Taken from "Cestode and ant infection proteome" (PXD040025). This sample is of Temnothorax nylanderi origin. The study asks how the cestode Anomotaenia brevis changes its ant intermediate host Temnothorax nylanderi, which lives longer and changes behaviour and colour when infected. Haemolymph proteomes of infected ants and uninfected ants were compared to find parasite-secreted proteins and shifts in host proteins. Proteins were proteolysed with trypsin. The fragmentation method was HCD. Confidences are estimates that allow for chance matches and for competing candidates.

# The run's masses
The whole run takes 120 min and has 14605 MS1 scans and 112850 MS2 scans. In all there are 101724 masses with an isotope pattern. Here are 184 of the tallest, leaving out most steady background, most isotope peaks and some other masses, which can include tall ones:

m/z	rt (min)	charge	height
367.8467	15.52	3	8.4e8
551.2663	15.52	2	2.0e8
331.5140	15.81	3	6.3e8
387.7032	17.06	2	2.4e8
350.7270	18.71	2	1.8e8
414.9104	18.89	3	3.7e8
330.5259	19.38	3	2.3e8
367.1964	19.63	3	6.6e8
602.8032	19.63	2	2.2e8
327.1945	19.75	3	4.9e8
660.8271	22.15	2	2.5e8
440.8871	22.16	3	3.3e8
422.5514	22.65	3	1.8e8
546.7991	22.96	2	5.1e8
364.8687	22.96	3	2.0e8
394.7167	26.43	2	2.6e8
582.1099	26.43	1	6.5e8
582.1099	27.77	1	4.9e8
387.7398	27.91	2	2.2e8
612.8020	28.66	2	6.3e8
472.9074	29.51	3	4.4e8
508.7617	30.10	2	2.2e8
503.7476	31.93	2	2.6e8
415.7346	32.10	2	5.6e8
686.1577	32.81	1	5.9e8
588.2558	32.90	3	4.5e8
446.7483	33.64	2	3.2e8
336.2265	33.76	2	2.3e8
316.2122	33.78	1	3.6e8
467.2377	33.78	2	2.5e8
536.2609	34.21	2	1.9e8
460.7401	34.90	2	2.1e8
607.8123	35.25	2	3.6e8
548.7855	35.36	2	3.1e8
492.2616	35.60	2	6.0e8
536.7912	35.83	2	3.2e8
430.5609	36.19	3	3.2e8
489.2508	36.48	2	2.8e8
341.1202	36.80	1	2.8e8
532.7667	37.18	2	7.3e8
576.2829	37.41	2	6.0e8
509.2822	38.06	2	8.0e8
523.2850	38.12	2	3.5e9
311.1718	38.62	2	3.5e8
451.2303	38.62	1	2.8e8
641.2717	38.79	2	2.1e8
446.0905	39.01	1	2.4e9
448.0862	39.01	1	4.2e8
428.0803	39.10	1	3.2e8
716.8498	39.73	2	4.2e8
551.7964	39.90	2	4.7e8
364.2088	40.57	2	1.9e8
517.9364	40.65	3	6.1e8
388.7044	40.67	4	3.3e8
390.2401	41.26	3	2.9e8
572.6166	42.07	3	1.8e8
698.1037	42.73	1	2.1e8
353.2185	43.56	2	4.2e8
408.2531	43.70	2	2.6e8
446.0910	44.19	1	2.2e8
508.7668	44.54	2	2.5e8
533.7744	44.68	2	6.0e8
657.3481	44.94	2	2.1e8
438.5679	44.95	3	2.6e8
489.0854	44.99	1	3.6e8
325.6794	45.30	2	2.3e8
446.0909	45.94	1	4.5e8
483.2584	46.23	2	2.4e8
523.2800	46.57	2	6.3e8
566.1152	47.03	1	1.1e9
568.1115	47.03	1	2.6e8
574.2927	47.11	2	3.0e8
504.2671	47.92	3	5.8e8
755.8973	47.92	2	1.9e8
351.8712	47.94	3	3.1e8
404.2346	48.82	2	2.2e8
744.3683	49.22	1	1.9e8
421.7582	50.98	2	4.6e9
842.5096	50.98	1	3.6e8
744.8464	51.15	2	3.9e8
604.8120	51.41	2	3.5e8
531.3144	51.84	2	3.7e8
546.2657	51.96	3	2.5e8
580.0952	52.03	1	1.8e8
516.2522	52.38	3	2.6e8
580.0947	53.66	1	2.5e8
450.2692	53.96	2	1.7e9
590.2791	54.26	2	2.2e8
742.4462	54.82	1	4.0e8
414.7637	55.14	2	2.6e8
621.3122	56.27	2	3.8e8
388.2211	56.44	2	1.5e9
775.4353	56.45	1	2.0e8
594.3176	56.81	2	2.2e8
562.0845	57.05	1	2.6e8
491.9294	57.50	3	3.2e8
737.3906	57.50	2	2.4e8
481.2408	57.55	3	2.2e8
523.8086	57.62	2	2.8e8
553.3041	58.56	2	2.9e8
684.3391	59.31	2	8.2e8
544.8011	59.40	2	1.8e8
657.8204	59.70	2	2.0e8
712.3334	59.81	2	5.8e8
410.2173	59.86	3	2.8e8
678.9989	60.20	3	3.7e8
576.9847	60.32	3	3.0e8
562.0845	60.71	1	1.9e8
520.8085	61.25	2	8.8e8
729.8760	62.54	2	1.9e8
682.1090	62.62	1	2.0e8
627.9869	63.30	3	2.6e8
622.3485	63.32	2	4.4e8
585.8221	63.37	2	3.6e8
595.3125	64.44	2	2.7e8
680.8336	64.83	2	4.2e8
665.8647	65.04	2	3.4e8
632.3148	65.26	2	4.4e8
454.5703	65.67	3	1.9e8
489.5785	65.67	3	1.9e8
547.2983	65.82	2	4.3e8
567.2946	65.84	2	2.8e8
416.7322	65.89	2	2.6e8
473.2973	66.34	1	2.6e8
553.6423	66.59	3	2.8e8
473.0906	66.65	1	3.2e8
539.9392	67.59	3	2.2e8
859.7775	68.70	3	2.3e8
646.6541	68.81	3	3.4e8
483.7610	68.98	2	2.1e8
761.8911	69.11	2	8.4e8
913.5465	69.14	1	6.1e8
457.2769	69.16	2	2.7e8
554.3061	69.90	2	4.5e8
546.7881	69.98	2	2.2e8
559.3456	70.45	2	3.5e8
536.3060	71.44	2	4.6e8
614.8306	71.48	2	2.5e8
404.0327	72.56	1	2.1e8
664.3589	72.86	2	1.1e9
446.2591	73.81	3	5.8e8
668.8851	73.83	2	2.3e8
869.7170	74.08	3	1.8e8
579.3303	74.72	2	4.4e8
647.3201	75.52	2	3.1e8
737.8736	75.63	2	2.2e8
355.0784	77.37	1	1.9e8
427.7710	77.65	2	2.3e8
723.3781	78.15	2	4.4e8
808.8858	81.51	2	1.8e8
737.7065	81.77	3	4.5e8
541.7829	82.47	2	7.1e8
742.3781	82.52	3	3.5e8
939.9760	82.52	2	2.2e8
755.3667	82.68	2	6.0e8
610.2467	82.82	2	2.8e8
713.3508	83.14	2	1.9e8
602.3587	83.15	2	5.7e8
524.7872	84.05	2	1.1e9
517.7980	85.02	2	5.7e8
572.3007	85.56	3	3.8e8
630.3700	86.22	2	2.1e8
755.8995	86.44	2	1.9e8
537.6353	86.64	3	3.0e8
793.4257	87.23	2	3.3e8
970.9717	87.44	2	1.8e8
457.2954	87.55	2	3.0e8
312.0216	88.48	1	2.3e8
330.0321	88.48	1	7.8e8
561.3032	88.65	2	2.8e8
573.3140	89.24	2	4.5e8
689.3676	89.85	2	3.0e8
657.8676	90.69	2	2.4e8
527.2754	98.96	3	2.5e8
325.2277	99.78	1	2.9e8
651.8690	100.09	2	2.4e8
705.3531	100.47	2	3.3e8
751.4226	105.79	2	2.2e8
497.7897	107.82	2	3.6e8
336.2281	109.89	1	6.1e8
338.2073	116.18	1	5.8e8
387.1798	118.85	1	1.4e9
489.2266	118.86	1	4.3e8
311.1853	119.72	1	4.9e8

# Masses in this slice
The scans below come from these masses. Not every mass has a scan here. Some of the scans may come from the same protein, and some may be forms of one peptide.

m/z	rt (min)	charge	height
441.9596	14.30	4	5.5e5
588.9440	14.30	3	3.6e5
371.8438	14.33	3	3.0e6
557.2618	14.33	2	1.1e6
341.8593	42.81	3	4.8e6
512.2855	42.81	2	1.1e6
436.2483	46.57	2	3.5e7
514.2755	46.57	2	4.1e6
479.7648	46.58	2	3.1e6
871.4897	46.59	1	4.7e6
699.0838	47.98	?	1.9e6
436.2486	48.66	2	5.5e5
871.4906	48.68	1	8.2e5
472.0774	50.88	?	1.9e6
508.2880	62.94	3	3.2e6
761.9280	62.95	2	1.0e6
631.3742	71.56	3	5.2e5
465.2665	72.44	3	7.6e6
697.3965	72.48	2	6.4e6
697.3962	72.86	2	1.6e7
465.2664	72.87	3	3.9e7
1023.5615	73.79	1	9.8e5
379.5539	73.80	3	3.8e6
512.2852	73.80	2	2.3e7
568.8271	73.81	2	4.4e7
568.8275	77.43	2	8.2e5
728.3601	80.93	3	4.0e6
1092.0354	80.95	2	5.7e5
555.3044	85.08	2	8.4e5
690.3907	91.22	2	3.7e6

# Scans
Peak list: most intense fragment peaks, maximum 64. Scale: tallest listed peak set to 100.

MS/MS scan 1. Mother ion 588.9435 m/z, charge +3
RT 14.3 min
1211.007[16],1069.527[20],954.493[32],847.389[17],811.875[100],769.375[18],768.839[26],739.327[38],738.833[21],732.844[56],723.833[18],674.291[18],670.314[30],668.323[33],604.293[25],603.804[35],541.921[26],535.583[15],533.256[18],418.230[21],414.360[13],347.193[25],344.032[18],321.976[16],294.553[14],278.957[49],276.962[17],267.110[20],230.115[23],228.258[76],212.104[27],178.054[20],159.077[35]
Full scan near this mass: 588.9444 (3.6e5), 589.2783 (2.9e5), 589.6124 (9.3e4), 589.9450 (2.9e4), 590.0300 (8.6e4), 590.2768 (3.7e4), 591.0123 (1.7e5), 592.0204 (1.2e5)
Candidate: AASAEEHDGVKHDAAEK
Est. probability: 0.99
Next best: none in contention
Identified fragments: 159.08 [int. AS], 212.10 [b(3)-H2O], 230.12 [b(3)], 267.11 [int. EH], 347.19 [y(3)], 418.23 [y(4)], 533.26 [y(5)], 603.80 [y(11)^2], 668.32 [y(12)^2], 670.31 [y(6)], 674.29 [b(13)^2], 723.83 [y(13)-H2O^2], 732.84 [y(13)^2], 811.88 [y(15)^2], 847.39 [y(16)^2], 954.49 [y(9)], 1069.53 [y(10)]

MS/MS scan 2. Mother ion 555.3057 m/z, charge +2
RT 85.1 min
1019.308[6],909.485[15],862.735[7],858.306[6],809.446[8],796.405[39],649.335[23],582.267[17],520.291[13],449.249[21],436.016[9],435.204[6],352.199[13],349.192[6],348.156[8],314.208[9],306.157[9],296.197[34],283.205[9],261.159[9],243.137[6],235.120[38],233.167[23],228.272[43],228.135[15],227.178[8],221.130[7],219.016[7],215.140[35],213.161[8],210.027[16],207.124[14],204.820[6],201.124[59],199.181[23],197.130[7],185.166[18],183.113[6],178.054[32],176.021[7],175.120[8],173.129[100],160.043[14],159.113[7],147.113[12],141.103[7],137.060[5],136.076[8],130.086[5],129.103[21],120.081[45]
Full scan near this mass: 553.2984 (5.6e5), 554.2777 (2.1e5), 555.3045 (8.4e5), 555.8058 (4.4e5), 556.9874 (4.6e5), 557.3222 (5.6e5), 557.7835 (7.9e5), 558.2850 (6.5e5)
Candidate: SLIFEAPHPV
Est. probability: 0.99
Next best: none in contention
Identified fragments: 120.08 [imm F], 173.13 [a(2)], 183.11 [b(2)-H2O], 197.13 [y(2)-H2O], 199.18 [int. LI-CO], 201.12 [b(2)], 207.12 [int. PH-CO], 215.14 [y(2)], 227.18 [int. LI], 233.17 [int. IF-CO], 235.12 [int. PH], 261.16 [int. IF], 296.20 [b(3)-H2O], 306.16 [int. APH], 314.21 [b(3)], 348.16 [int. FEA], 352.20 [y(3)], 435.20 [int. EAPH], 449.25 [y(4)], 520.29 [y(5)], 649.34 [y(6)], 796.41 [y(7)], 909.49 [y(8)]

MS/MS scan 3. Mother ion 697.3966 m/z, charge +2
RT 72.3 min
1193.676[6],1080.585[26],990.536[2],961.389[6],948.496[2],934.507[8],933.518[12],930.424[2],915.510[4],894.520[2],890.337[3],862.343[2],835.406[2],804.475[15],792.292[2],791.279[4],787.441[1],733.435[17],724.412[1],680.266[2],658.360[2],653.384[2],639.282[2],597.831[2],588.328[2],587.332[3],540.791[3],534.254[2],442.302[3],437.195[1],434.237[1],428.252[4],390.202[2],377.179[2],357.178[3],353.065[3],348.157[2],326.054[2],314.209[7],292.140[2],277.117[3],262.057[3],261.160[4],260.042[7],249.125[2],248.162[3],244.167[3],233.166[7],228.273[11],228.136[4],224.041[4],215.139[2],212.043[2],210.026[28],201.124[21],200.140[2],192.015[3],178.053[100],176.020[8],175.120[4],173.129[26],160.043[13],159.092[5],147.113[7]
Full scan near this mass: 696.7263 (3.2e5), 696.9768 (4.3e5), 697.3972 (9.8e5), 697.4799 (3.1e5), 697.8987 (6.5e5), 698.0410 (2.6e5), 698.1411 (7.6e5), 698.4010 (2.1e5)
Relative to scan 2, this peptide measures about 284.18 Da heavier. The peaks in common include scan 2's b(2) and b(3). Moved by the same mass: scan 2's y(4) to 733.44 (y(6) here), y(5) to 804.48 (y(7) here), y(6) to 933.52 (y(8) here), y(7) to 1080.59 (y(9) here), y(8) to 1193.68 (y(10) here).
Candidate: SLIFEAPH(+57.02)PVVK
Est. probability: 0.75
Next best: none of these (0.25)
Identified fragments: 147.11 [y(1)], 173.13 [a(2)], 201.12 [b(2)], 314.21 [b(3)], 348.16 [int. FEA], 390.20 [int. IFE], 442.30 [y(4)], 540.79 [y(9)^2], 587.33 [int. PH(+57.02)PVV], 588.33 [y(10)-H2O^2], 733.44 [y(6)], 787.44 [y(7)-NH3], 804.48 [y(7)], 915.51 [y(8)-H2O], 933.52 [y(8)], 1080.59 [y(9)], 1193.68 [y(10)]

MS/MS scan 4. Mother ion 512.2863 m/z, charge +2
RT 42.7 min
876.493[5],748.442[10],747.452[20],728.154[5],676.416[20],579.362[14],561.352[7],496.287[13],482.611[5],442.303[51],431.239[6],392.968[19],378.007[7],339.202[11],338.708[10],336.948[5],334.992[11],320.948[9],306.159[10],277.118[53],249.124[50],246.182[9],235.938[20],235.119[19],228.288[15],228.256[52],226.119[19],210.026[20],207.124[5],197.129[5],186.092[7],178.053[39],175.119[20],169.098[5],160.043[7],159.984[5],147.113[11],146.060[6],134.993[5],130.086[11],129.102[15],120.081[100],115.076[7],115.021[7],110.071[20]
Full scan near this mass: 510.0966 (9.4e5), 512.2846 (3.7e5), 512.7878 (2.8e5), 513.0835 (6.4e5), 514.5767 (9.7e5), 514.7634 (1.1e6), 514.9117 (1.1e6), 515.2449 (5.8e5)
Candidate: FEAPHPVVK
Est. probability: 0.99
Next best: none in contention
Identified fragments: 110.07 [imm H], 120.08 [imm F], 129.10 [y(1)-H2O], 130.09 [y(1)-NH3], 147.11 [y(1)], 169.10 [int. AP], 197.13 [int. PV], 207.12 [int. PH-CO], 235.12 [int. PH], 246.18 [y(2)], 249.12 [a(2)], 277.12 [b(2)], 306.16 [int. APH], 338.71 [y(6)^2], 431.24 [int. PHPV], 442.30 [y(4)], 579.36 [y(5)], 676.42 [y(6)], 747.45 [y(7)], 876.49 [y(8)]

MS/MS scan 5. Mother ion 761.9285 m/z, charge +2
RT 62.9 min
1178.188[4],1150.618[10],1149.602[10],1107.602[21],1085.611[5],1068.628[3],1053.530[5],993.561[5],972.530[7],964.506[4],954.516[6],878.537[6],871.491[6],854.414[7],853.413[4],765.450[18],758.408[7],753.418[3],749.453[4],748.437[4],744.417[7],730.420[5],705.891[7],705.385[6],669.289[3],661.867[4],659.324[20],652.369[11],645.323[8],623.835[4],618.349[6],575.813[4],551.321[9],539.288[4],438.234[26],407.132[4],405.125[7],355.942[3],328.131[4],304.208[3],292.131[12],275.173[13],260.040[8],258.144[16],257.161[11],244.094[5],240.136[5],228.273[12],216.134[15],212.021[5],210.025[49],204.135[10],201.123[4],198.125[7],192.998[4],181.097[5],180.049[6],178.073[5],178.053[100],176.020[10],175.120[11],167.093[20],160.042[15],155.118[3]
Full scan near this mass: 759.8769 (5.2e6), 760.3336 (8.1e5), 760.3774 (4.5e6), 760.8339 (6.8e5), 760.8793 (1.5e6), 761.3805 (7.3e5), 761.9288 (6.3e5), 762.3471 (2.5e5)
Candidate: LSSKNDILTIYQK
Est. probability: 0.99
Next best: none in contention
Identified fragments: 201.12 [b(2)], 257.16 [y(2)-H2O], 258.14 [y(2)-NH3], 275.17 [y(2)], 438.23 [y(3)], 551.32 [y(4)], 618.35 [y(10)^2], 645.32 [b(6)], 652.37 [y(5)], 661.87 [y(11)^2], 705.39 [y(12)^2], 705.89 [y(12)^2+i], 748.44 [y(6)-NH3], 753.42 [precursor-NH3^2], 758.41 [b(7)], 765.45 [y(6)], 871.49 [b(8)], 878.54 [y(7)], 954.52 [b(9)-H2O], 972.53 [b(9)], 993.56 [y(8)], 1085.61 [b(10)], 1107.60 [y(9)]

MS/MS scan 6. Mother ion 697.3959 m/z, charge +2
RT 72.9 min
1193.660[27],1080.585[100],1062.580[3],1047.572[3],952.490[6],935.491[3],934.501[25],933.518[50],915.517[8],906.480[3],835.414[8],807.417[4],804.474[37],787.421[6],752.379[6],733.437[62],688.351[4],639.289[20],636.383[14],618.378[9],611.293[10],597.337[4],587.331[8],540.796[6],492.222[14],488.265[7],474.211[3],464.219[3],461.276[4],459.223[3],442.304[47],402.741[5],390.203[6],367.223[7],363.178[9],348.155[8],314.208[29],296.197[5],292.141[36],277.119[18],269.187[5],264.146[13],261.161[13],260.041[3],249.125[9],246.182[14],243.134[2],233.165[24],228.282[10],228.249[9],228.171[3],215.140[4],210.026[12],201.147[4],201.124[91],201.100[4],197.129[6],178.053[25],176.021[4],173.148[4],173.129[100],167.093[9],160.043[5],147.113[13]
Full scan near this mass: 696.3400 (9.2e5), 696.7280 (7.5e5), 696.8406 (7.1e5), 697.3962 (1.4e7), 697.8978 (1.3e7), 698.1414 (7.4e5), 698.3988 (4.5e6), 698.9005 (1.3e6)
Against scan 2, the neutral mass is about 284.18 Da heavier. Shared peaks include that scan's b(2) and b(3). Moved by the same mass: that scan's y(3) to 636.38 (y(5) here), y(4) to 733.44 (y(6) here), y(5) to 804.47 (y(7) here), y(6) to 933.52 (y(8) here), y(7) to 1080.59 (y(9) here).
Candidate: SLIFEAPH(+57.02)PVVK
Est. probability: 0.90
Next best: none in contention
Identified fragments: 147.11 [y(1)], 173.13 [a(2)], 197.13 [int. PV], 201.12 [b(2)], 228.17 [y(2)-H2O], 233.17 [int. IF-CO], 246.18 [y(2)], 249.13 [int. FE-CO], 261.16 [int. IF], 264.15 [int. PH(+57.02)-CO], 277.12 [int. FE], 292.14 [int. PH(+57.02)], 296.20 [b(3)-H2O], 314.21 [b(3)], 348.16 [int. FEA], 363.18 [int. APH(+57.02)], 367.22 [y(6)^2], 390.20 [int. IFE], 402.74 [y(7)^2], 442.30 [y(4)], 461.28 [b(4)], 488.27 [int. PH(+57.02)PV], 492.22 [int. EAPH(+57.02)], 540.80 [y(9)^2], 587.33 [int. PH(+57.02)PVV], 597.34 [y(10)^2], 636.38 [y(5)], 733.44 [y(6)], 804.47 [y(7)], 933.52 [y(8)], 952.49 [b(8)], 1062.58 [y(9)-H2O], 1080.59 [y(9)], 1193.66 [y(10)]

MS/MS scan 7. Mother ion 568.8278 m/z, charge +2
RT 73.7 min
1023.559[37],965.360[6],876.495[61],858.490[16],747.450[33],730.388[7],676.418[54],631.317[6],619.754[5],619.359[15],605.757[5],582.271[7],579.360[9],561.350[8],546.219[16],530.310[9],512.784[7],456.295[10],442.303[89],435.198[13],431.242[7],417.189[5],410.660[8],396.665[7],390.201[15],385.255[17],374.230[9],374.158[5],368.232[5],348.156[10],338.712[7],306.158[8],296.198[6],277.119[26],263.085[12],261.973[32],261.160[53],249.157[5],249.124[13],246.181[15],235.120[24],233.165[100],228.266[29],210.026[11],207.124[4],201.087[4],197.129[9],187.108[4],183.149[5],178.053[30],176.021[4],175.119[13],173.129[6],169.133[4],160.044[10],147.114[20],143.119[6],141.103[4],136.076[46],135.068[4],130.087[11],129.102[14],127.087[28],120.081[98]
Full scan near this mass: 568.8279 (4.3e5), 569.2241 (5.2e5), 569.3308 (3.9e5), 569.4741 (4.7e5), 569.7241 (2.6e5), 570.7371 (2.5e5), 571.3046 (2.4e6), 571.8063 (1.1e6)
Against scan 4, this peptide measures about 113.08 Da heavier. The peaks in common include scan 4's y(1), y(2), y(4), y(5), y(6), y(6)^2, y(7) and y(8). Shifted by that mass: that scan's b(2) to 390.20 (b(3) here).
Candidate: IFEAPHPVVK
Est. probability: 0.99
Next best: none in contention
Identified fragments: 120.08 [imm F], 129.10 [y(1)-H2O], 130.09 [y(1)-NH3], 147.11 [y(1)], 169.13 [int. PV-CO], 197.13 [int. PV], 201.09 [int. EA], 207.12 [int. PH-CO], 233.17 [a(2)], 235.12 [int. PH], 246.18 [y(2)], 249.12 [int. FE-CO], 261.16 [b(2)], 277.12 [int. FE], 296.20 [int. PVV], 306.16 [int. APH], 338.71 [y(6)^2], 348.16 [int. FEA], 374.23 [y(7)^2], 390.20 [b(3)], 431.24 [int. PHPV], 435.20 [int. EAPH], 442.30 [y(4)], 530.31 [int. PHPVV], 579.36 [y(5)], 676.42 [y(6)], 747.45 [y(7)], 858.49 [y(8)-H2O], 876.50 [y(8)], 1023.56 [y(9)]

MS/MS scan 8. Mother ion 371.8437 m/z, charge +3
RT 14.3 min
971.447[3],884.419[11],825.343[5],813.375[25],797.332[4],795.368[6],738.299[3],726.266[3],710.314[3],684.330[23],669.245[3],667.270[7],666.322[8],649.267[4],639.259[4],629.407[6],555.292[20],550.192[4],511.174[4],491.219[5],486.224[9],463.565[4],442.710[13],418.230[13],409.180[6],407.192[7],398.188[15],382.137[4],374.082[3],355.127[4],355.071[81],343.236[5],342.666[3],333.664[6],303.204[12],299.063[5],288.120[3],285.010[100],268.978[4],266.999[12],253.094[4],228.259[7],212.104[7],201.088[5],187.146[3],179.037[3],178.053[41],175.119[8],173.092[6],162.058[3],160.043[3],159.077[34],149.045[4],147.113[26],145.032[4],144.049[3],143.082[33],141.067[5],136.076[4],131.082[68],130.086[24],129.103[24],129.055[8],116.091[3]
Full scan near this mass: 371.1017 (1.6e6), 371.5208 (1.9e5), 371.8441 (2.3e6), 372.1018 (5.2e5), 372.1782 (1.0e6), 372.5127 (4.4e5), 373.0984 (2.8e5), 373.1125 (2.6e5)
Relative to scan 1, this peptide measures about 651.30 Da lighter. Shifted by that mass, divided by the ion's charge: that scan's y(10) to 418.23 (y(4) here), y(12)^2 to 342.67 (y(6)^2 here), y(13)^2 to 407.19 (y(7)^2 here), y(15)^2 to 486.22 (y(9)^2 here).
Candidate: AASAEEHDGVK
Est. probability: 0.99
Next best: none in contention
Identified fragments: 129.10 [y(1)-H2O], 130.09 [y(1)-NH3], 143.08 [b(2)], 147.11 [y(1)], 212.10 [b(3)-H2O], 288.12 [int. SAE], 303.20 [y(3)], 333.66 [y(6)-H2O^2], 342.67 [y(6)^2], 382.14 [int. EHD], 398.19 [y(7)-H2O^2], 407.19 [y(7)^2], 409.18 [int. HDGV], 418.23 [y(4)], 442.71 [y(8)^2], 486.22 [y(9)^2], 555.29 [y(5)], 666.32 [y(6)-H2O], 684.33 [y(6)], 795.37 [y(7)-H2O], 813.38 [y(7)], 884.42 [y(8)], 971.45 [y(9)]

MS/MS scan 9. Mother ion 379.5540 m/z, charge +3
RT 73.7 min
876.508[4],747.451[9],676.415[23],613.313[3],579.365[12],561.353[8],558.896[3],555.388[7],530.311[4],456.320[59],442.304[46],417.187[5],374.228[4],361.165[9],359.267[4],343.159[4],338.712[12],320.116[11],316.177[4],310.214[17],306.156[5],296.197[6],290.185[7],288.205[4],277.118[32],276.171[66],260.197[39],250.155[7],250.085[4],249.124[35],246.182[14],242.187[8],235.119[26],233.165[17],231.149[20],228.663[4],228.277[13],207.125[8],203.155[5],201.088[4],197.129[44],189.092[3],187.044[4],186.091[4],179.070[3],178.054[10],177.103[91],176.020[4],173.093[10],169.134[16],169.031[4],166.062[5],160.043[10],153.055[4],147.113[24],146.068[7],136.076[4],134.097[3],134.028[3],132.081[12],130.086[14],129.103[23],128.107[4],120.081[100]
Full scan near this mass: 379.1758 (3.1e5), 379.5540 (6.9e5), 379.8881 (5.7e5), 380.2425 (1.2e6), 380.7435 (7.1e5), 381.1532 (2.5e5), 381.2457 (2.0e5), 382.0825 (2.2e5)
Same neutral mass as scan 7, at another charge and at about the same time. Shared peaks include scan 7's y(1), y(2), y(4), y(5), y(6), y(6)^2, y(7) and y(7)^2.
Candidate: IFEAPHPVVK
Est. probability: 0.99
Next best: none in contention
Identified fragments: 120.08 [imm F], 129.10 [y(1)-H2O], 130.09 [y(1)-NH3], 147.11 [y(1)], 233.17 [a(2)], 246.18 [y(2)], 290.19 [y(5)^2], 296.20 [int. PVV], 306.16 [int. APH], 338.71 [y(6)^2], 374.23 [y(7)^2], 442.30 [y(4)], 530.31 [int. PHPVV], 579.37 [y(5)], 676.42 [y(6)], 747.45 [y(7)]

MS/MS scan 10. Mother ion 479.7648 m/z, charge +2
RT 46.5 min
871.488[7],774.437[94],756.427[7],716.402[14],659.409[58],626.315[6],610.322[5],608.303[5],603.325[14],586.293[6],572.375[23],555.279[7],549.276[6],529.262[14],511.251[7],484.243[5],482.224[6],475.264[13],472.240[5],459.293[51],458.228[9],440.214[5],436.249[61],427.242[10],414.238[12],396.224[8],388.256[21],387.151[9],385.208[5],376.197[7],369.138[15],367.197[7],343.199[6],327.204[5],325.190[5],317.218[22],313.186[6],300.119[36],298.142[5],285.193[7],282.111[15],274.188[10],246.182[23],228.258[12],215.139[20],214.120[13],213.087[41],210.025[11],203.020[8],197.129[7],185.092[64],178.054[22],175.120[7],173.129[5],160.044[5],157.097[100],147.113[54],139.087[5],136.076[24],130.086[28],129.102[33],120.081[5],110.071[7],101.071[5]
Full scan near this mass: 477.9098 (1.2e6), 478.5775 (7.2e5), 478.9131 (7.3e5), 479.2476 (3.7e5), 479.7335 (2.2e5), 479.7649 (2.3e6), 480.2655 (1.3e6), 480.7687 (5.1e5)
Candidate: SPDSIAAAVK
Est. probability: 0.99
Next best: none in contention
Identified fragments: 129.10 [y(1)-H2O], 130.09 [y(1)-NH3], 147.11 [y(1)], 157.10 [a(2)], 185.09 [b(2)], 213.09 [int. PD], 214.12 [int. AAA], 246.18 [y(2)], 282.11 [b(3)-H2O], 300.12 [b(3)], 313.19 [int. AAAV], 317.22 [y(3)], 327.20 [int. IAAA], 343.20 [int. SIAA], 369.14 [b(4)-H2O], 387.15 [b(4)], 388.26 [y(4)], 427.24 [y(9)-H2O^2], 436.25 [y(9)^2], 459.29 [y(5)], 482.22 [b(5)-H2O], 484.24 [int. PDSIA], 555.28 [int. PDSIAA], 572.38 [y(6)], 659.41 [y(7)], 756.43 [y(8)-H2O], 774.44 [y(8)], 871.49 [y(9)]

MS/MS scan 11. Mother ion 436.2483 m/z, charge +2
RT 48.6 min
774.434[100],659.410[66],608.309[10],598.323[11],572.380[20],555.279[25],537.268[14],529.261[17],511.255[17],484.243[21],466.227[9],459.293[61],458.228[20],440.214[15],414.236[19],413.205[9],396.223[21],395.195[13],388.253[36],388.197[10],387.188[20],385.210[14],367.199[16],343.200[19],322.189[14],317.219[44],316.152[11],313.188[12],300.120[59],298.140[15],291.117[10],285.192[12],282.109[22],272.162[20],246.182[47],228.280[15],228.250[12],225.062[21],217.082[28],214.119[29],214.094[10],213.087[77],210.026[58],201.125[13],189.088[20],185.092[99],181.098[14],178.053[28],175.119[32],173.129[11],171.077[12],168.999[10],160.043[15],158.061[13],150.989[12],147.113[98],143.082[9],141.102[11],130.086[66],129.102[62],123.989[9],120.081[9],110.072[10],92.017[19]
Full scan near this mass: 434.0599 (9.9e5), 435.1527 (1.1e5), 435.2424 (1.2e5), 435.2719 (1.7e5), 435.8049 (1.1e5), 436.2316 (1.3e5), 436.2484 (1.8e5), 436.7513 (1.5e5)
Against scan 10, this peptide measures about 87.03 Da lighter. The peaks in common include scan 10's y(1), y(2), y(3), y(4), y(5), y(6), y(7) and y(8). Shifted by that mass: that scan's b(3) to 213.09 (b(2) here), b(4) to 300.12 (b(3) here).
Candidate: PDSIAAAVK
Est. probability: 0.99
Next best: none in contention
Identified fragments: 129.10 [y(1)-H2O], 130.09 [y(1)-NH3], 143.08 [int. AA], 147.11 [y(1)], 173.13 [int. SI-CO], 185.09 [a(2)], 201.13 [int. SI], 213.09 [b(2)], 214.12 [int. AAA], 246.18 [y(2)], 272.16 [int. SIA], 282.11 [b(3)-H2O], 298.14 [int. DSI-H2O], 300.12 [b(3)], 313.19 [int. AAAV], 316.15 [int. DSI], 317.22 [y(3)], 343.20 [int. SIAA], 385.21 [a(4)], 387.19 [int. DSIA], 388.25 [y(4)], 395.20 [b(4)-H2O], 413.21 [b(4)], 459.29 [y(5)], 466.23 [b(5)-H2O], 484.24 [b(5)], 537.27 [b(6)-H2O], 555.28 [b(6)], 572.38 [y(6)], 608.31 [b(7)-H2O], 659.41 [y(7)], 774.43 [y(8)]

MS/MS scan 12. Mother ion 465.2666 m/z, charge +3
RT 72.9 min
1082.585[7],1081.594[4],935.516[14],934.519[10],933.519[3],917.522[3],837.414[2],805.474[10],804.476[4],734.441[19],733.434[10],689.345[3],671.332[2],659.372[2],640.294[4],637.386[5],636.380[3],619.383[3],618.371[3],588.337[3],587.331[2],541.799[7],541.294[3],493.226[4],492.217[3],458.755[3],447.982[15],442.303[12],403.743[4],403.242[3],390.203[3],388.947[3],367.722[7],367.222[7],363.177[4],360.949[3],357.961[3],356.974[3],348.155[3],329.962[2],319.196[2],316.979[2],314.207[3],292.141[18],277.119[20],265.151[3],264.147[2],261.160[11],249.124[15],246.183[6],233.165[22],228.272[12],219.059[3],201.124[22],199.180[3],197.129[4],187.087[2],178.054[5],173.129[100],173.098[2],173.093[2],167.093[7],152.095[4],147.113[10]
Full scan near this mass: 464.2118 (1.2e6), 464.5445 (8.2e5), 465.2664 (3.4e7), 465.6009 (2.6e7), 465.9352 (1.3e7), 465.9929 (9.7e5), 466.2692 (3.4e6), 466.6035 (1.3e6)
Same neutral mass as scan 6, in a different charge state and at about the same time. The peaks in common include scan 6's y(1), y(2), y(4), y(5), y(6), y(6)^2, y(7) and y(8).
Candidate: SLIFEAPH(+57.02)PVVK
Est. probability: 0.90
Next best: none in contention
Identified fragments: 147.11 [y(1)], 173.13 [y(3)^2], 201.12 [b(2)], 246.18 [y(2)], 314.21 [b(3)], 348.16 [int. FEA], 363.18 [int. APH(+57.02)], 367.22 [y(6)^2], 390.20 [int. IFE], 442.30 [y(4)], 458.76 [y(8)-NH3^2], 492.22 [int. EAPH(+57.02)], 587.33 [int. PH(+57.02)PVV], 588.34 [y(10)-H2O^2], 636.38 [y(5)], 733.43 [y(6)], 804.48 [y(7)], 933.52 [y(8)]

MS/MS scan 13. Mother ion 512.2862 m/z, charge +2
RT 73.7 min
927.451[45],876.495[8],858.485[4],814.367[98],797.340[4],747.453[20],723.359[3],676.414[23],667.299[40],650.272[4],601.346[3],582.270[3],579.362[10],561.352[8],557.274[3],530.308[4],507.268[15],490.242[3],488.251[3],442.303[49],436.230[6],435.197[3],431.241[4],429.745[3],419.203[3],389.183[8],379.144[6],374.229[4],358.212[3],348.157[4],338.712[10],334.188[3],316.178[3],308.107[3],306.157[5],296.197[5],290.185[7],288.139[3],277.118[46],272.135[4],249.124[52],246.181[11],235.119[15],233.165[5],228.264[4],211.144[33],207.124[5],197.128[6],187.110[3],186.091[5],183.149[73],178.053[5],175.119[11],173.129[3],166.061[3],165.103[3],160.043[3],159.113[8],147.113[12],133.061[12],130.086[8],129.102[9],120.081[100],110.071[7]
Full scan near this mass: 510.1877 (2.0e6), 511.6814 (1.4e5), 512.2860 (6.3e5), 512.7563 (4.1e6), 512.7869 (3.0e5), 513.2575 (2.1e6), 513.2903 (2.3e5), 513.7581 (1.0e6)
Same precursor as scan 4, but 31 min later. Recurring here: that scan's y(1), y(2), y(4), y(5), y(6), y(6)^2, y(7) and y(8).
Candidate: FEAPHPVVK
Est. probability: 0.99
Next best: none in contention
Identified fragments: 110.07 [imm H], 120.08 [imm F], 129.10 [y(1)-H2O], 130.09 [y(1)-NH3], 147.11 [y(1)], 197.13 [int. PV], 207.12 [int. PH-CO], 235.12 [int. PH], 246.18 [y(2)], 249.12 [a(2)], 277.12 [b(2)], 290.19 [y(5)^2], 296.20 [int. PVV], 306.16 [int. APH], 334.19 [int. HPV], 338.71 [y(6)^2], 348.16 [b(3)], 374.23 [y(7)^2], 429.75 [y(8)-H2O^2], 431.24 [int. PHPV], 435.20 [int. EAPH], 442.30 [y(4)], 530.31 [int. PHPVV], 579.36 [y(5)], 582.27 [b(5)], 676.41 [y(6)], 747.45 [y(7)], 858.49 [y(8)-H2O], 876.50 [y(8)]

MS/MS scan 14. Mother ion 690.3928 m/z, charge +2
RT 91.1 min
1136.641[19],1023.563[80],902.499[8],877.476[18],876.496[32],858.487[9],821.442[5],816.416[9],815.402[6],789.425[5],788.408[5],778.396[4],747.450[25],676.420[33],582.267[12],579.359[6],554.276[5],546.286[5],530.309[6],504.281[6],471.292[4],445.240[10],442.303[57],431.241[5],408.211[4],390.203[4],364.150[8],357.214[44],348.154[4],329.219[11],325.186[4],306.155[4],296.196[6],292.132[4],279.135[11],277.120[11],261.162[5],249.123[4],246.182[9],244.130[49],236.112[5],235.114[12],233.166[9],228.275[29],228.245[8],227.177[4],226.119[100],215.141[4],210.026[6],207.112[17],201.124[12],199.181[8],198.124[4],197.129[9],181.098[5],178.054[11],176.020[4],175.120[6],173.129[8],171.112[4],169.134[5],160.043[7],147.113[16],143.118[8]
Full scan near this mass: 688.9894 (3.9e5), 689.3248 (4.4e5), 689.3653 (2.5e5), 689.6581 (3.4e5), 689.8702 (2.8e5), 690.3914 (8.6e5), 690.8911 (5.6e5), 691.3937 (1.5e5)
Compared with scan 6, the neutral mass is about 14.01 Da lighter. The peaks in common include scan 6's y(1), y(2) and y(4).
Candidate: (+43.01)-SLIFEAPHPVVK
Est. probability: 0.90
Next best: none in contention
Identified fragments: 147.11 [y(1)], 169.13 [int. PV-CO], 197.13 [int. PV], 199.18 [int. LI-CO], 226.12 [b(2)-H2O], 227.18 [int. LI], 233.17 [int. IF-CO], 244.13 [b(2)], 246.18 [y(2)], 249.12 [int. FE-CO], 261.16 [int. IF], 277.12 [int. FE], 296.20 [int. PVV], 306.16 [int. APH], 329.22 [a(3)], 348.15 [int. FEA], 357.21 [b(3)], 390.20 [int. IFE], 431.24 [int. PHPV], 442.30 [y(4)], 504.28 [b(4)], 530.31 [int. PHPVV], 579.36 [y(5)], 676.42 [y(6)], 747.45 [y(7)], 858.49 [y(8)-H2O], 876.50 [y(8)], 1023.56 [y(9)], 1136.64 [y(10)]

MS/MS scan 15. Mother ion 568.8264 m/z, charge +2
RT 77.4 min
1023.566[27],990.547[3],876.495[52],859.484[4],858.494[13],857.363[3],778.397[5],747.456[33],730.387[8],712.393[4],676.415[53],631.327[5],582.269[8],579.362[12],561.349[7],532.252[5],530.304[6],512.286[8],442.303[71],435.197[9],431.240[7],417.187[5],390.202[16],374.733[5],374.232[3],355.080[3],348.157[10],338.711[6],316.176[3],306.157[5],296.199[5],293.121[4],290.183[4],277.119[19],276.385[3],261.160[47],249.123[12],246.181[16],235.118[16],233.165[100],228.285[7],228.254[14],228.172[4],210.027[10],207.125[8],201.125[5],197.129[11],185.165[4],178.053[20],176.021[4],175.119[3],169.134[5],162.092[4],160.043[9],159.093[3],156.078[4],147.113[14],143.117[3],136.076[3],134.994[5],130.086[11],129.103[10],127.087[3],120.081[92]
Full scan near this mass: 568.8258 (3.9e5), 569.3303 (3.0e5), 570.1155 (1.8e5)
The same neutral mass as scan 9, at another charge, but 4 min later. The peaks in common include that scan's y(2), y(4), y(5), y(5)^2, y(6), y(6)^2, y(7) and y(7)^2.
Candidate: IFEAPHPVVK
Est. probability: 0.99
Next best: none in contention
Identified fragments: 120.08 [imm F], 129.10 [y(1)-H2O], 130.09 [y(1)-NH3], 147.11 [y(1)], 169.13 [int. PV-CO], 197.13 [int. PV], 207.13 [int. PH-CO], 228.17 [y(2)-H2O], 233.17 [a(2)], 235.12 [int. PH], 246.18 [y(2)], 249.12 [int. FE-CO], 261.16 [b(2)], 277.12 [int. FE], 290.18 [y(5)^2], 296.20 [int. PVV], 306.16 [int. APH], 338.71 [y(6)^2], 348.16 [int. FEA], 374.23 [y(7)^2], 390.20 [b(3)], 431.24 [int. PHPV], 435.20 [int. EAPH], 442.30 [y(4)], 512.29 [y(9)^2], 579.36 [y(5)], 676.42 [y(6)], 747.46 [y(7)], 876.50 [y(8)], 990.55 [b(9)], 1023.57 [y(9)]

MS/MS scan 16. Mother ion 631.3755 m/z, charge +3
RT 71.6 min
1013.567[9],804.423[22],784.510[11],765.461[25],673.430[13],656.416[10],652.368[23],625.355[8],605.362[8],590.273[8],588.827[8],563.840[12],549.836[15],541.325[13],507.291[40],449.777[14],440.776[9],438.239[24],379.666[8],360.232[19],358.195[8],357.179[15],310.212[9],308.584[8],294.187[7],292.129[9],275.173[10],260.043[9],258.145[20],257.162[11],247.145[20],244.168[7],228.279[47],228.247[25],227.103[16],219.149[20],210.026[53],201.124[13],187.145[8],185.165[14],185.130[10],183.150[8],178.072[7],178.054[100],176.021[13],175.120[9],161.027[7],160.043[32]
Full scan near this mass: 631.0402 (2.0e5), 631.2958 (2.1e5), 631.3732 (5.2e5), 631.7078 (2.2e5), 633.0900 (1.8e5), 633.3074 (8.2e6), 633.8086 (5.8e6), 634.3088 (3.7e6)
Candidate: VLRLSSKNDILTIYQK selected as M+1
Est. probability: 0.99
Next best: none in contention
Identified fragments: 185.17 [a(2)], 257.16 [y(2)-H2O], 258.15 [y(2)-NH3], 275.17 [y(2)], 438.24 [y(3)], 440.78 [b(8)-H2O^2], 449.78 [b(8)^2], 507.29 [b(9)^2], 563.84 [b(10)^2], 625.36 [precursor-NH3^3], 652.37 [y(5)], 656.42 [b(6)], 765.46 [y(6)], 784.51 [b(7)], 1013.57 [b(9)]

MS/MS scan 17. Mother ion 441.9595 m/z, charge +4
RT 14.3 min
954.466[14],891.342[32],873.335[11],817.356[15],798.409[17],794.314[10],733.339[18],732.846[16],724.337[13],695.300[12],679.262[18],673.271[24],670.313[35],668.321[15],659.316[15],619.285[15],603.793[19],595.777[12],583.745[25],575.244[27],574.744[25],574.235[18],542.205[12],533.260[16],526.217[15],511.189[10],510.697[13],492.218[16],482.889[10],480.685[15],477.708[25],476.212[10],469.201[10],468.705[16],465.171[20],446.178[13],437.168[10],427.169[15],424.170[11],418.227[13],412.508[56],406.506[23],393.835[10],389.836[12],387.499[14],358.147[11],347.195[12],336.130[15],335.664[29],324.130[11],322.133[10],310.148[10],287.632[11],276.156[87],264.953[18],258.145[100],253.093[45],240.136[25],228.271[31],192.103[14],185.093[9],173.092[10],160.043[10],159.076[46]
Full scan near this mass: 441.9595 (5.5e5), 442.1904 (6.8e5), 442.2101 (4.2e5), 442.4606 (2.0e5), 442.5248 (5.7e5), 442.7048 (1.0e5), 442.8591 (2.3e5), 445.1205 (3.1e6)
Same neutral mass as scan 1, in a different charge state and at about the same time. The peaks in common include that scan's y(3), y(4), y(5), y(6), y(11)^2, y(12)^2 and y(13)^2.
Candidate: AASAEEHDGVKHDAAEK
Est. probability: 0.99
Next best: none in contention
Identified fragments: 258.15 [y(2)-H2O], 276.16 [y(2)], 324.13 [int. HDA], 335.66 [y(6)^2], 347.20 [y(3)], 418.23 [y(4)], 533.26 [y(5)], 603.79 [y(11)^2], 659.32 [y(12)-H2O^2], 668.32 [y(12)^2], 670.31 [y(6)], 724.34 [y(13)-NH3^2], 732.85 [y(13)^2], 798.41 [y(7)]

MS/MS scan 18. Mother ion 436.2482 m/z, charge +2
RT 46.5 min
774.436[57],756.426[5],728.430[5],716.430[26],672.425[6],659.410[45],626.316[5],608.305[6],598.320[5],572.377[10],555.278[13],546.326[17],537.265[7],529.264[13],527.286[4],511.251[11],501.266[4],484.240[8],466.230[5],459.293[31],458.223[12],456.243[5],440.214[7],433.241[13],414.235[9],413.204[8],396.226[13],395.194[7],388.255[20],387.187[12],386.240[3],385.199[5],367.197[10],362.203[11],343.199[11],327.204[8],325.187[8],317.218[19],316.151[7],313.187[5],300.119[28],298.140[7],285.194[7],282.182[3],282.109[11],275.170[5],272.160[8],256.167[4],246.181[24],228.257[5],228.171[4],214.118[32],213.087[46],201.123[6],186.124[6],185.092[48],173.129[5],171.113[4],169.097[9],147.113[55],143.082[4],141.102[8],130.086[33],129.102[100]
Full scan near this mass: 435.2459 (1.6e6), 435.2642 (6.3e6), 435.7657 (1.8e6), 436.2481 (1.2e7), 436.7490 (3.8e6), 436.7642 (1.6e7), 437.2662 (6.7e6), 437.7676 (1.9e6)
Same precursor as scan 11, but 2 min earlier. Shared peaks include that scan's y(1), y(2), y(3), y(4), y(5), y(6), y(7) and y(8).
Candidate: PDSIAAAVK
Est. probability: 0.99
Next best: none in contention
Identified fragments: 129.10 [y(1)-H2O], 130.09 [y(1)-NH3], 143.08 [int. AA], 147.11 [y(1)], 171.11 [int. AV], 173.13 [int. SI-CO], 185.09 [a(2)], 201.12 [int. SI], 213.09 [b(2)], 214.12 [int. AAA], 228.17 [y(2)-H2O], 246.18 [y(2)], 256.17 [int. IAA], 272.16 [int. SIA], 282.11 [b(3)-H2O], 298.14 [int. DSI-H2O], 300.12 [b(3)], 313.19 [int. AAAV], 316.15 [int. DSI], 317.22 [y(3)], 327.20 [int. IAAA], 343.20 [int. SIAA], 387.19 [int. DSIA], 388.26 [y(4)], 395.19 [b(4)-H2O], 413.20 [b(4)], 456.24 [a(5)], 459.29 [y(5)], 466.23 [b(5)-H2O], 484.24 [b(5)], 527.29 [a(6)], 537.27 [b(6)-H2O], 555.28 [b(6)], 572.38 [y(6)], 598.32 [a(7)], 608.31 [b(7)-H2O], 626.32 [b(7)], 659.41 [y(7)], 756.43 [y(8)-H2O], 774.44 [y(8)]

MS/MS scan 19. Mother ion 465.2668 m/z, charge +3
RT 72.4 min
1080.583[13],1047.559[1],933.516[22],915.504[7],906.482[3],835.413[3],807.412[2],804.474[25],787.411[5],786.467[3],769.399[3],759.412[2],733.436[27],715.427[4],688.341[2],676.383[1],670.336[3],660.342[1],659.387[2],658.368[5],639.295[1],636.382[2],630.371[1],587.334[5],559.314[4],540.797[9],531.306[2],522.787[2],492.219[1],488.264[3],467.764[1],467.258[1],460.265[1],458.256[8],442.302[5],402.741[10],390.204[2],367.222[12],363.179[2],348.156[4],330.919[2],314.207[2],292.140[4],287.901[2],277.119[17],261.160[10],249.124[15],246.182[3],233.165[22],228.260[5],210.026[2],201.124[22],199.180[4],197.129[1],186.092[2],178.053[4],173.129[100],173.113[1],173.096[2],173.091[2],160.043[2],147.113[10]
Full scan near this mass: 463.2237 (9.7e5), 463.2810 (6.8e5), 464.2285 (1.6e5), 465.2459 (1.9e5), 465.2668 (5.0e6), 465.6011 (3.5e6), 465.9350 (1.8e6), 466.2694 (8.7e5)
The same precursor as scan 12 and at about the same time. The peaks in common include scan 12's y(2), y(3)^2, y(4), y(5), y(6), y(6)^2, y(7) and y(8).
Candidate: SLIFEAPH(+57.02)PVVK
Est. probability: 0.90
Next best: none in contention
Identified fragments: 147.11 [y(1)], 173.13 [y(3)^2], 197.13 [int. PV], 201.12 [b(2)], 233.17 [int. IF-CO], 246.18 [y(2)], 249.12 [int. FE-CO], 261.16 [int. IF], 277.12 [int. FE], 292.14 [int. PH(+57.02)], 314.21 [b(3)], 348.16 [int. FEA], 363.18 [int. APH(+57.02)], 367.22 [y(6)^2], 390.20 [int. IFE], 402.74 [y(7)^2], 442.30 [y(4)], 458.26 [y(8)-H2O^2], 467.26 [y(8)^2], 467.76 [y(8)^2+i], 488.26 [int. PH(+57.02)PV], 492.22 [int. EAPH(+57.02)], 540.80 [y(9)^2], 587.33 [int. PH(+57.02)PVV], 636.38 [y(5)], 733.44 [y(6)], 804.47 [y(7)], 915.50 [y(8)-H2O], 933.52 [y(8)], 1080.58 [y(9)]

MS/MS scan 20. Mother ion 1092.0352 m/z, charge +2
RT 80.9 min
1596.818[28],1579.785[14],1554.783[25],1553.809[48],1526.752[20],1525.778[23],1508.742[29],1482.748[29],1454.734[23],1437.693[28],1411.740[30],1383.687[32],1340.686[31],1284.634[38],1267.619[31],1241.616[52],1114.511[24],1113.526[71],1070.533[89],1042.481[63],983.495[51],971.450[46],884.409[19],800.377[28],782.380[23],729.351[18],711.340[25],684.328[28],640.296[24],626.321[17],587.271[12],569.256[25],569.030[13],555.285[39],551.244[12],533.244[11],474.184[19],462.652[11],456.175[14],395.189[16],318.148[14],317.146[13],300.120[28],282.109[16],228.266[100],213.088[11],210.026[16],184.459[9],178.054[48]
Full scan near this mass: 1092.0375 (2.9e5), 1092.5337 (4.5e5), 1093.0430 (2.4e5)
Relative to scan 8, this peptide measures about 1069.55 Da heavier. Shared peaks include that scan's y(5), y(6), y(8) and y(9).
Candidate: SSPDSIAAAVK(+43.01)AASAEEHDGVK
Est. probability: 0.90
Next best: none in contention
Identified fragments: 213.09 [int. PD], 282.11 [int. SPD-H2O], 300.12 [int. SPD], 456.18 [b(5)-H2O], 474.18 [b(5)], 555.29 [y(5)], 569.26 [b(6)-H2O], 587.27 [b(6)], 640.30 [b(7)-H2O], 684.33 [y(6)], 711.34 [b(8)-H2O], 729.35 [b(8)], 782.38 [b(9)-H2O], 800.38 [b(9)], 884.41 [y(8)], 971.45 [y(9)], 1042.48 [y(10)], 1070.53 [b(11)], 1113.53 [y(11)], 1284.63 [y(12)], 1383.69 [y(13)], 1437.69 [y(14)-NH3], 1454.73 [y(14)], 1508.74 [y(15)-NH3], 1525.78 [y(15)], 1579.79 [y(16)-NH3], 1596.82 [y(16)]

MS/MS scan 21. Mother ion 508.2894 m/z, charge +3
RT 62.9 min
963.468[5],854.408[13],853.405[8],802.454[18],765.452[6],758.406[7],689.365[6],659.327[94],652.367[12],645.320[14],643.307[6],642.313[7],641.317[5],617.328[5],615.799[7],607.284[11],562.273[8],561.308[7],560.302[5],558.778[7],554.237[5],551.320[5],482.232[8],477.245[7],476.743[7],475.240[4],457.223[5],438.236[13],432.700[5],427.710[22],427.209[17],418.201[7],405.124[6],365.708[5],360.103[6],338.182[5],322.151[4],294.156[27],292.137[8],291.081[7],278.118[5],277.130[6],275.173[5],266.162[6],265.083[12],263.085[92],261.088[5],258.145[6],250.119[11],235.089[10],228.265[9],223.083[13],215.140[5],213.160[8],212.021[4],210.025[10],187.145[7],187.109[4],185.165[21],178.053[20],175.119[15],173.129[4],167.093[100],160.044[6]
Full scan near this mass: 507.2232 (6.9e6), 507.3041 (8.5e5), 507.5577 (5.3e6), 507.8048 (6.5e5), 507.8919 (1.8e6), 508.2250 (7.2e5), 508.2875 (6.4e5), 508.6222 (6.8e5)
Same neutral mass as scan 5, at another charge and at about the same time. Recurring here: that scan's b(6), b(7), y(2), y(3), y(4), y(5) and y(6).
Candidate: LSSKNDILTIYQK
Est. probability: 0.90
Next best: none in contention
Identified fragments: 173.13 [a(2)], 258.15 [y(2)-NH3], 275.17 [y(2)], 438.24 [y(3)], 551.32 [y(4)], 617.33 [a(6)], 645.32 [b(6)], 652.37 [y(5)], 758.41 [b(7)], 765.45 [y(6)]

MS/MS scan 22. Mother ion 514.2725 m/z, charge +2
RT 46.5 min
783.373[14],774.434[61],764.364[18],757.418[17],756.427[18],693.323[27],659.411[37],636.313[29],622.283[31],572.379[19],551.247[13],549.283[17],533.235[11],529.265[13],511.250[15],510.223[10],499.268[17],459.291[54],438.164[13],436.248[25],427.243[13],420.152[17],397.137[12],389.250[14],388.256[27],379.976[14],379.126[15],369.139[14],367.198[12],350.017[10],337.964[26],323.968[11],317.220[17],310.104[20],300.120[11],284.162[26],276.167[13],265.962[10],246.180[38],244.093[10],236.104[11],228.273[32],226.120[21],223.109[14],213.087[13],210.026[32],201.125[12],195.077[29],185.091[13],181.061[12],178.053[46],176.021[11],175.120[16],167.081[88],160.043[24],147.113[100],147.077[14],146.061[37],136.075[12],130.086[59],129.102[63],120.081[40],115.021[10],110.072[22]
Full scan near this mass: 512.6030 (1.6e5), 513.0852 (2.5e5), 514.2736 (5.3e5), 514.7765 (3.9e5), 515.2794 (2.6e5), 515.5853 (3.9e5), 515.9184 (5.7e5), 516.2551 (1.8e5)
Candidate: S(-18.01)SPDSIAAAVK
Est. probability: 0.45
Next best: SS(-18.01)PDSIAAAVK (0.45); none of these (0.10)
The fragments leave the site open.
Identified fragments (best match): 129.10 [y(1)-H2O], 130.09 [y(1)-NH3], 147.11 [y(1)], 167.08 [int. SP-H2O], 185.09 [int. SP], 201.13 [int. SI], 213.09 [int. PD], 226.12 [a(3)], 236.10 [b(3)-H2O], 246.18 [y(2)], 300.12 [int. SPD], 317.22 [y(3)], 369.14 [b(4)], 388.26 [y(4)], 427.24 [y(9)-H2O^2], 436.25 [y(9)^2], 438.16 [b(5)-H2O], 459.29 [y(5)], 551.25 [b(6)-H2O], 572.38 [y(6)], 622.28 [b(7)-H2O], 659.41 [y(7)], 693.32 [b(8)-H2O], 756.43 [y(8)-H2O], 757.42 [y(8)-NH3], 764.36 [b(9)-H2O], 774.43 [y(8)]

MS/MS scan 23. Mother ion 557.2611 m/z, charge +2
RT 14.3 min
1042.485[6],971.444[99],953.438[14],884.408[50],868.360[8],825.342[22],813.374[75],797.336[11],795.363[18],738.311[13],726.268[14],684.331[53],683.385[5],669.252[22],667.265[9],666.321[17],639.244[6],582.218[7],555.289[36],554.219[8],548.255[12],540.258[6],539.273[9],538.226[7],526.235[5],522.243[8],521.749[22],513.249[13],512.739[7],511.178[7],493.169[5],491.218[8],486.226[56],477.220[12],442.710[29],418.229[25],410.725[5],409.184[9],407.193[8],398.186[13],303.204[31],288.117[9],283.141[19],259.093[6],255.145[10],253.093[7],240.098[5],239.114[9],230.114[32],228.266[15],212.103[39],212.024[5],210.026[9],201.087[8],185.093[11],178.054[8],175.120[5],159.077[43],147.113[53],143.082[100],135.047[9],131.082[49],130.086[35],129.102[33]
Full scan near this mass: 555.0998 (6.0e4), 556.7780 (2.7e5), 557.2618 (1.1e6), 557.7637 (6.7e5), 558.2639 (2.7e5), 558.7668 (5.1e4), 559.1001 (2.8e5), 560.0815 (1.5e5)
Same neutral mass as scan 8, in a different charge state and at about the same time. Shared peaks include that scan's y(5), y(6), y(7), y(7)^2, y(8), y(8)^2, y(9) and y(9)^2.
Candidate: AASAEEHDGVK
Est. probability: 0.99
Next best: none in contention
Identified fragments: 129.10 [y(1)-H2O], 130.09 [y(1)-NH3], 131.08 [int. AS-CO], 143.08 [b(2)], 147.11 [y(1)], 159.08 [int. AS], 201.09 [int. AE], 212.10 [b(3)-H2O], 230.11 [b(3)], 253.09 [int. HD], 259.09 [int. EE], 283.14 [b(4)-H2O], 288.12 [int. SAE], 303.20 [y(3)], 398.19 [y(7)-H2O^2], 407.19 [y(7)^2], 409.18 [int. HDGV], 418.23 [y(4)], 442.71 [y(8)^2], 477.22 [y(9)-H2O^2], 486.23 [y(9)^2], 511.18 [int. EEHD], 512.74 [y(10)-H2O^2], 521.75 [y(10)^2], 548.26 [precursor-H2O^2], 555.29 [y(5)], 666.32 [y(6)-H2O], 684.33 [y(6)], 795.36 [y(7)-H2O], 813.37 [y(7)], 884.41 [y(8)], 953.44 [y(9)-H2O], 971.44 [y(9)], 1042.49 [y(10)]

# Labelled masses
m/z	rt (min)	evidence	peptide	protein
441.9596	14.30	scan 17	AASAEEHDGVKHDAAEK	Apolipophorins (A0A4S2KSG0)
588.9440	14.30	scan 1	AASAEEHDGVKHDAAEK	Apolipophorins (A0A4S2KSG0)
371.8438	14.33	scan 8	AASAEEHDGVK	Apolipophorins (A0A4S2KSG0)
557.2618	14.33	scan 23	AASAEEHDGVK	Apolipophorins (A0A4S2KSG0)
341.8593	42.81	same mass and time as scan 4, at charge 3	FEAPHPVVK	Apolipophorins (A0A4S2KSG0)
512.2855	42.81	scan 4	FEAPHPVVK	Apolipophorins (A0A4S2KSG0)
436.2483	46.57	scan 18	PDSIAAAVK	Apolipophorins (A0A4S2KSG0)
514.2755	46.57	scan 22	S(-18.01)SPDSIAAAVK (site uncertain)	Apolipophorins (A0A4S2KSG0)
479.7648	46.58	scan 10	SPDSIAAAVK	Apolipophorins (A0A4S2KSG0)
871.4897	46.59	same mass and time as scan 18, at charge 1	PDSIAAAVK	Apolipophorins (A0A4S2KSG0)
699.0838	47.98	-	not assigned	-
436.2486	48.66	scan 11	PDSIAAAVK	Apolipophorins (A0A4S2KSG0)
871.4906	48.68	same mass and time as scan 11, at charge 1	PDSIAAAVK	Apolipophorins (A0A4S2KSG0)
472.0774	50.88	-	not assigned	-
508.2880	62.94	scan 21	LSSKNDILTIYQK	Apolipophorins (A0A4S2KSG0)
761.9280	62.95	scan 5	LSSKNDILTIYQK	Apolipophorins (A0A4S2KSG0)
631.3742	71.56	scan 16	VLRLSSKNDILTIYQK selected as M+1	Apolipophorins (A0A4S2KSG0)
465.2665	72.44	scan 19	SLIFEAPH(+57.02)PVVK	Apolipophorins (A0A4S2KSG0)
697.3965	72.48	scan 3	SLIFEAPH(+57.02)PVVK (uncertain)	Apolipophorins (A0A4S2KSG0), if the peptide is right
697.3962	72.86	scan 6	SLIFEAPH(+57.02)PVVK	Apolipophorins (A0A4S2KSG0)
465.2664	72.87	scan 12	SLIFEAPH(+57.02)PVVK	Apolipophorins (A0A4S2KSG0)
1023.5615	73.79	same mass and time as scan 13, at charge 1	FEAPHPVVK	Apolipophorins (A0A4S2KSG0)
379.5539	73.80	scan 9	IFEAPHPVVK	Apolipophorins (A0A4S2KSG0)
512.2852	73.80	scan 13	FEAPHPVVK	Apolipophorins (A0A4S2KSG0)
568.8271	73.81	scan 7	IFEAPHPVVK	Apolipophorins (A0A4S2KSG0)
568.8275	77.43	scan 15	IFEAPHPVVK	Apolipophorins (A0A4S2KSG0)
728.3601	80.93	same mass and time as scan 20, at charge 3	SSPDSIAAAVK(+43.01)AASAEEHDGVK	Apolipophorins (A0A4S2KSG0)
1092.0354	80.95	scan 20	SSPDSIAAAVK(+43.01)AASAEEHDGVK	Apolipophorins (A0A4S2KSG0)
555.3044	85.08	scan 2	SLIFEAPHPV	Apolipophorins (A0A4S2KSG0)
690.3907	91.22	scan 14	(+43.01)-SLIFEAPHPVVK	Apolipophorins (A0A4S2KSG0)

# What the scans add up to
- Scans 1, 2, 4, 5, 6, 7, 8, 9, 10, 11, 12, 13, 14, 15, 16, 17, 18, 19, 20, 21, 22 and 23: 12 peptides of Apolipophorins (DBV15_00558, A0A4S2KSG0, Temnothorax longispinosus). These scans cover residues 330-369 and 376-391 of its 3437 residues. Scan 3 may belong here too.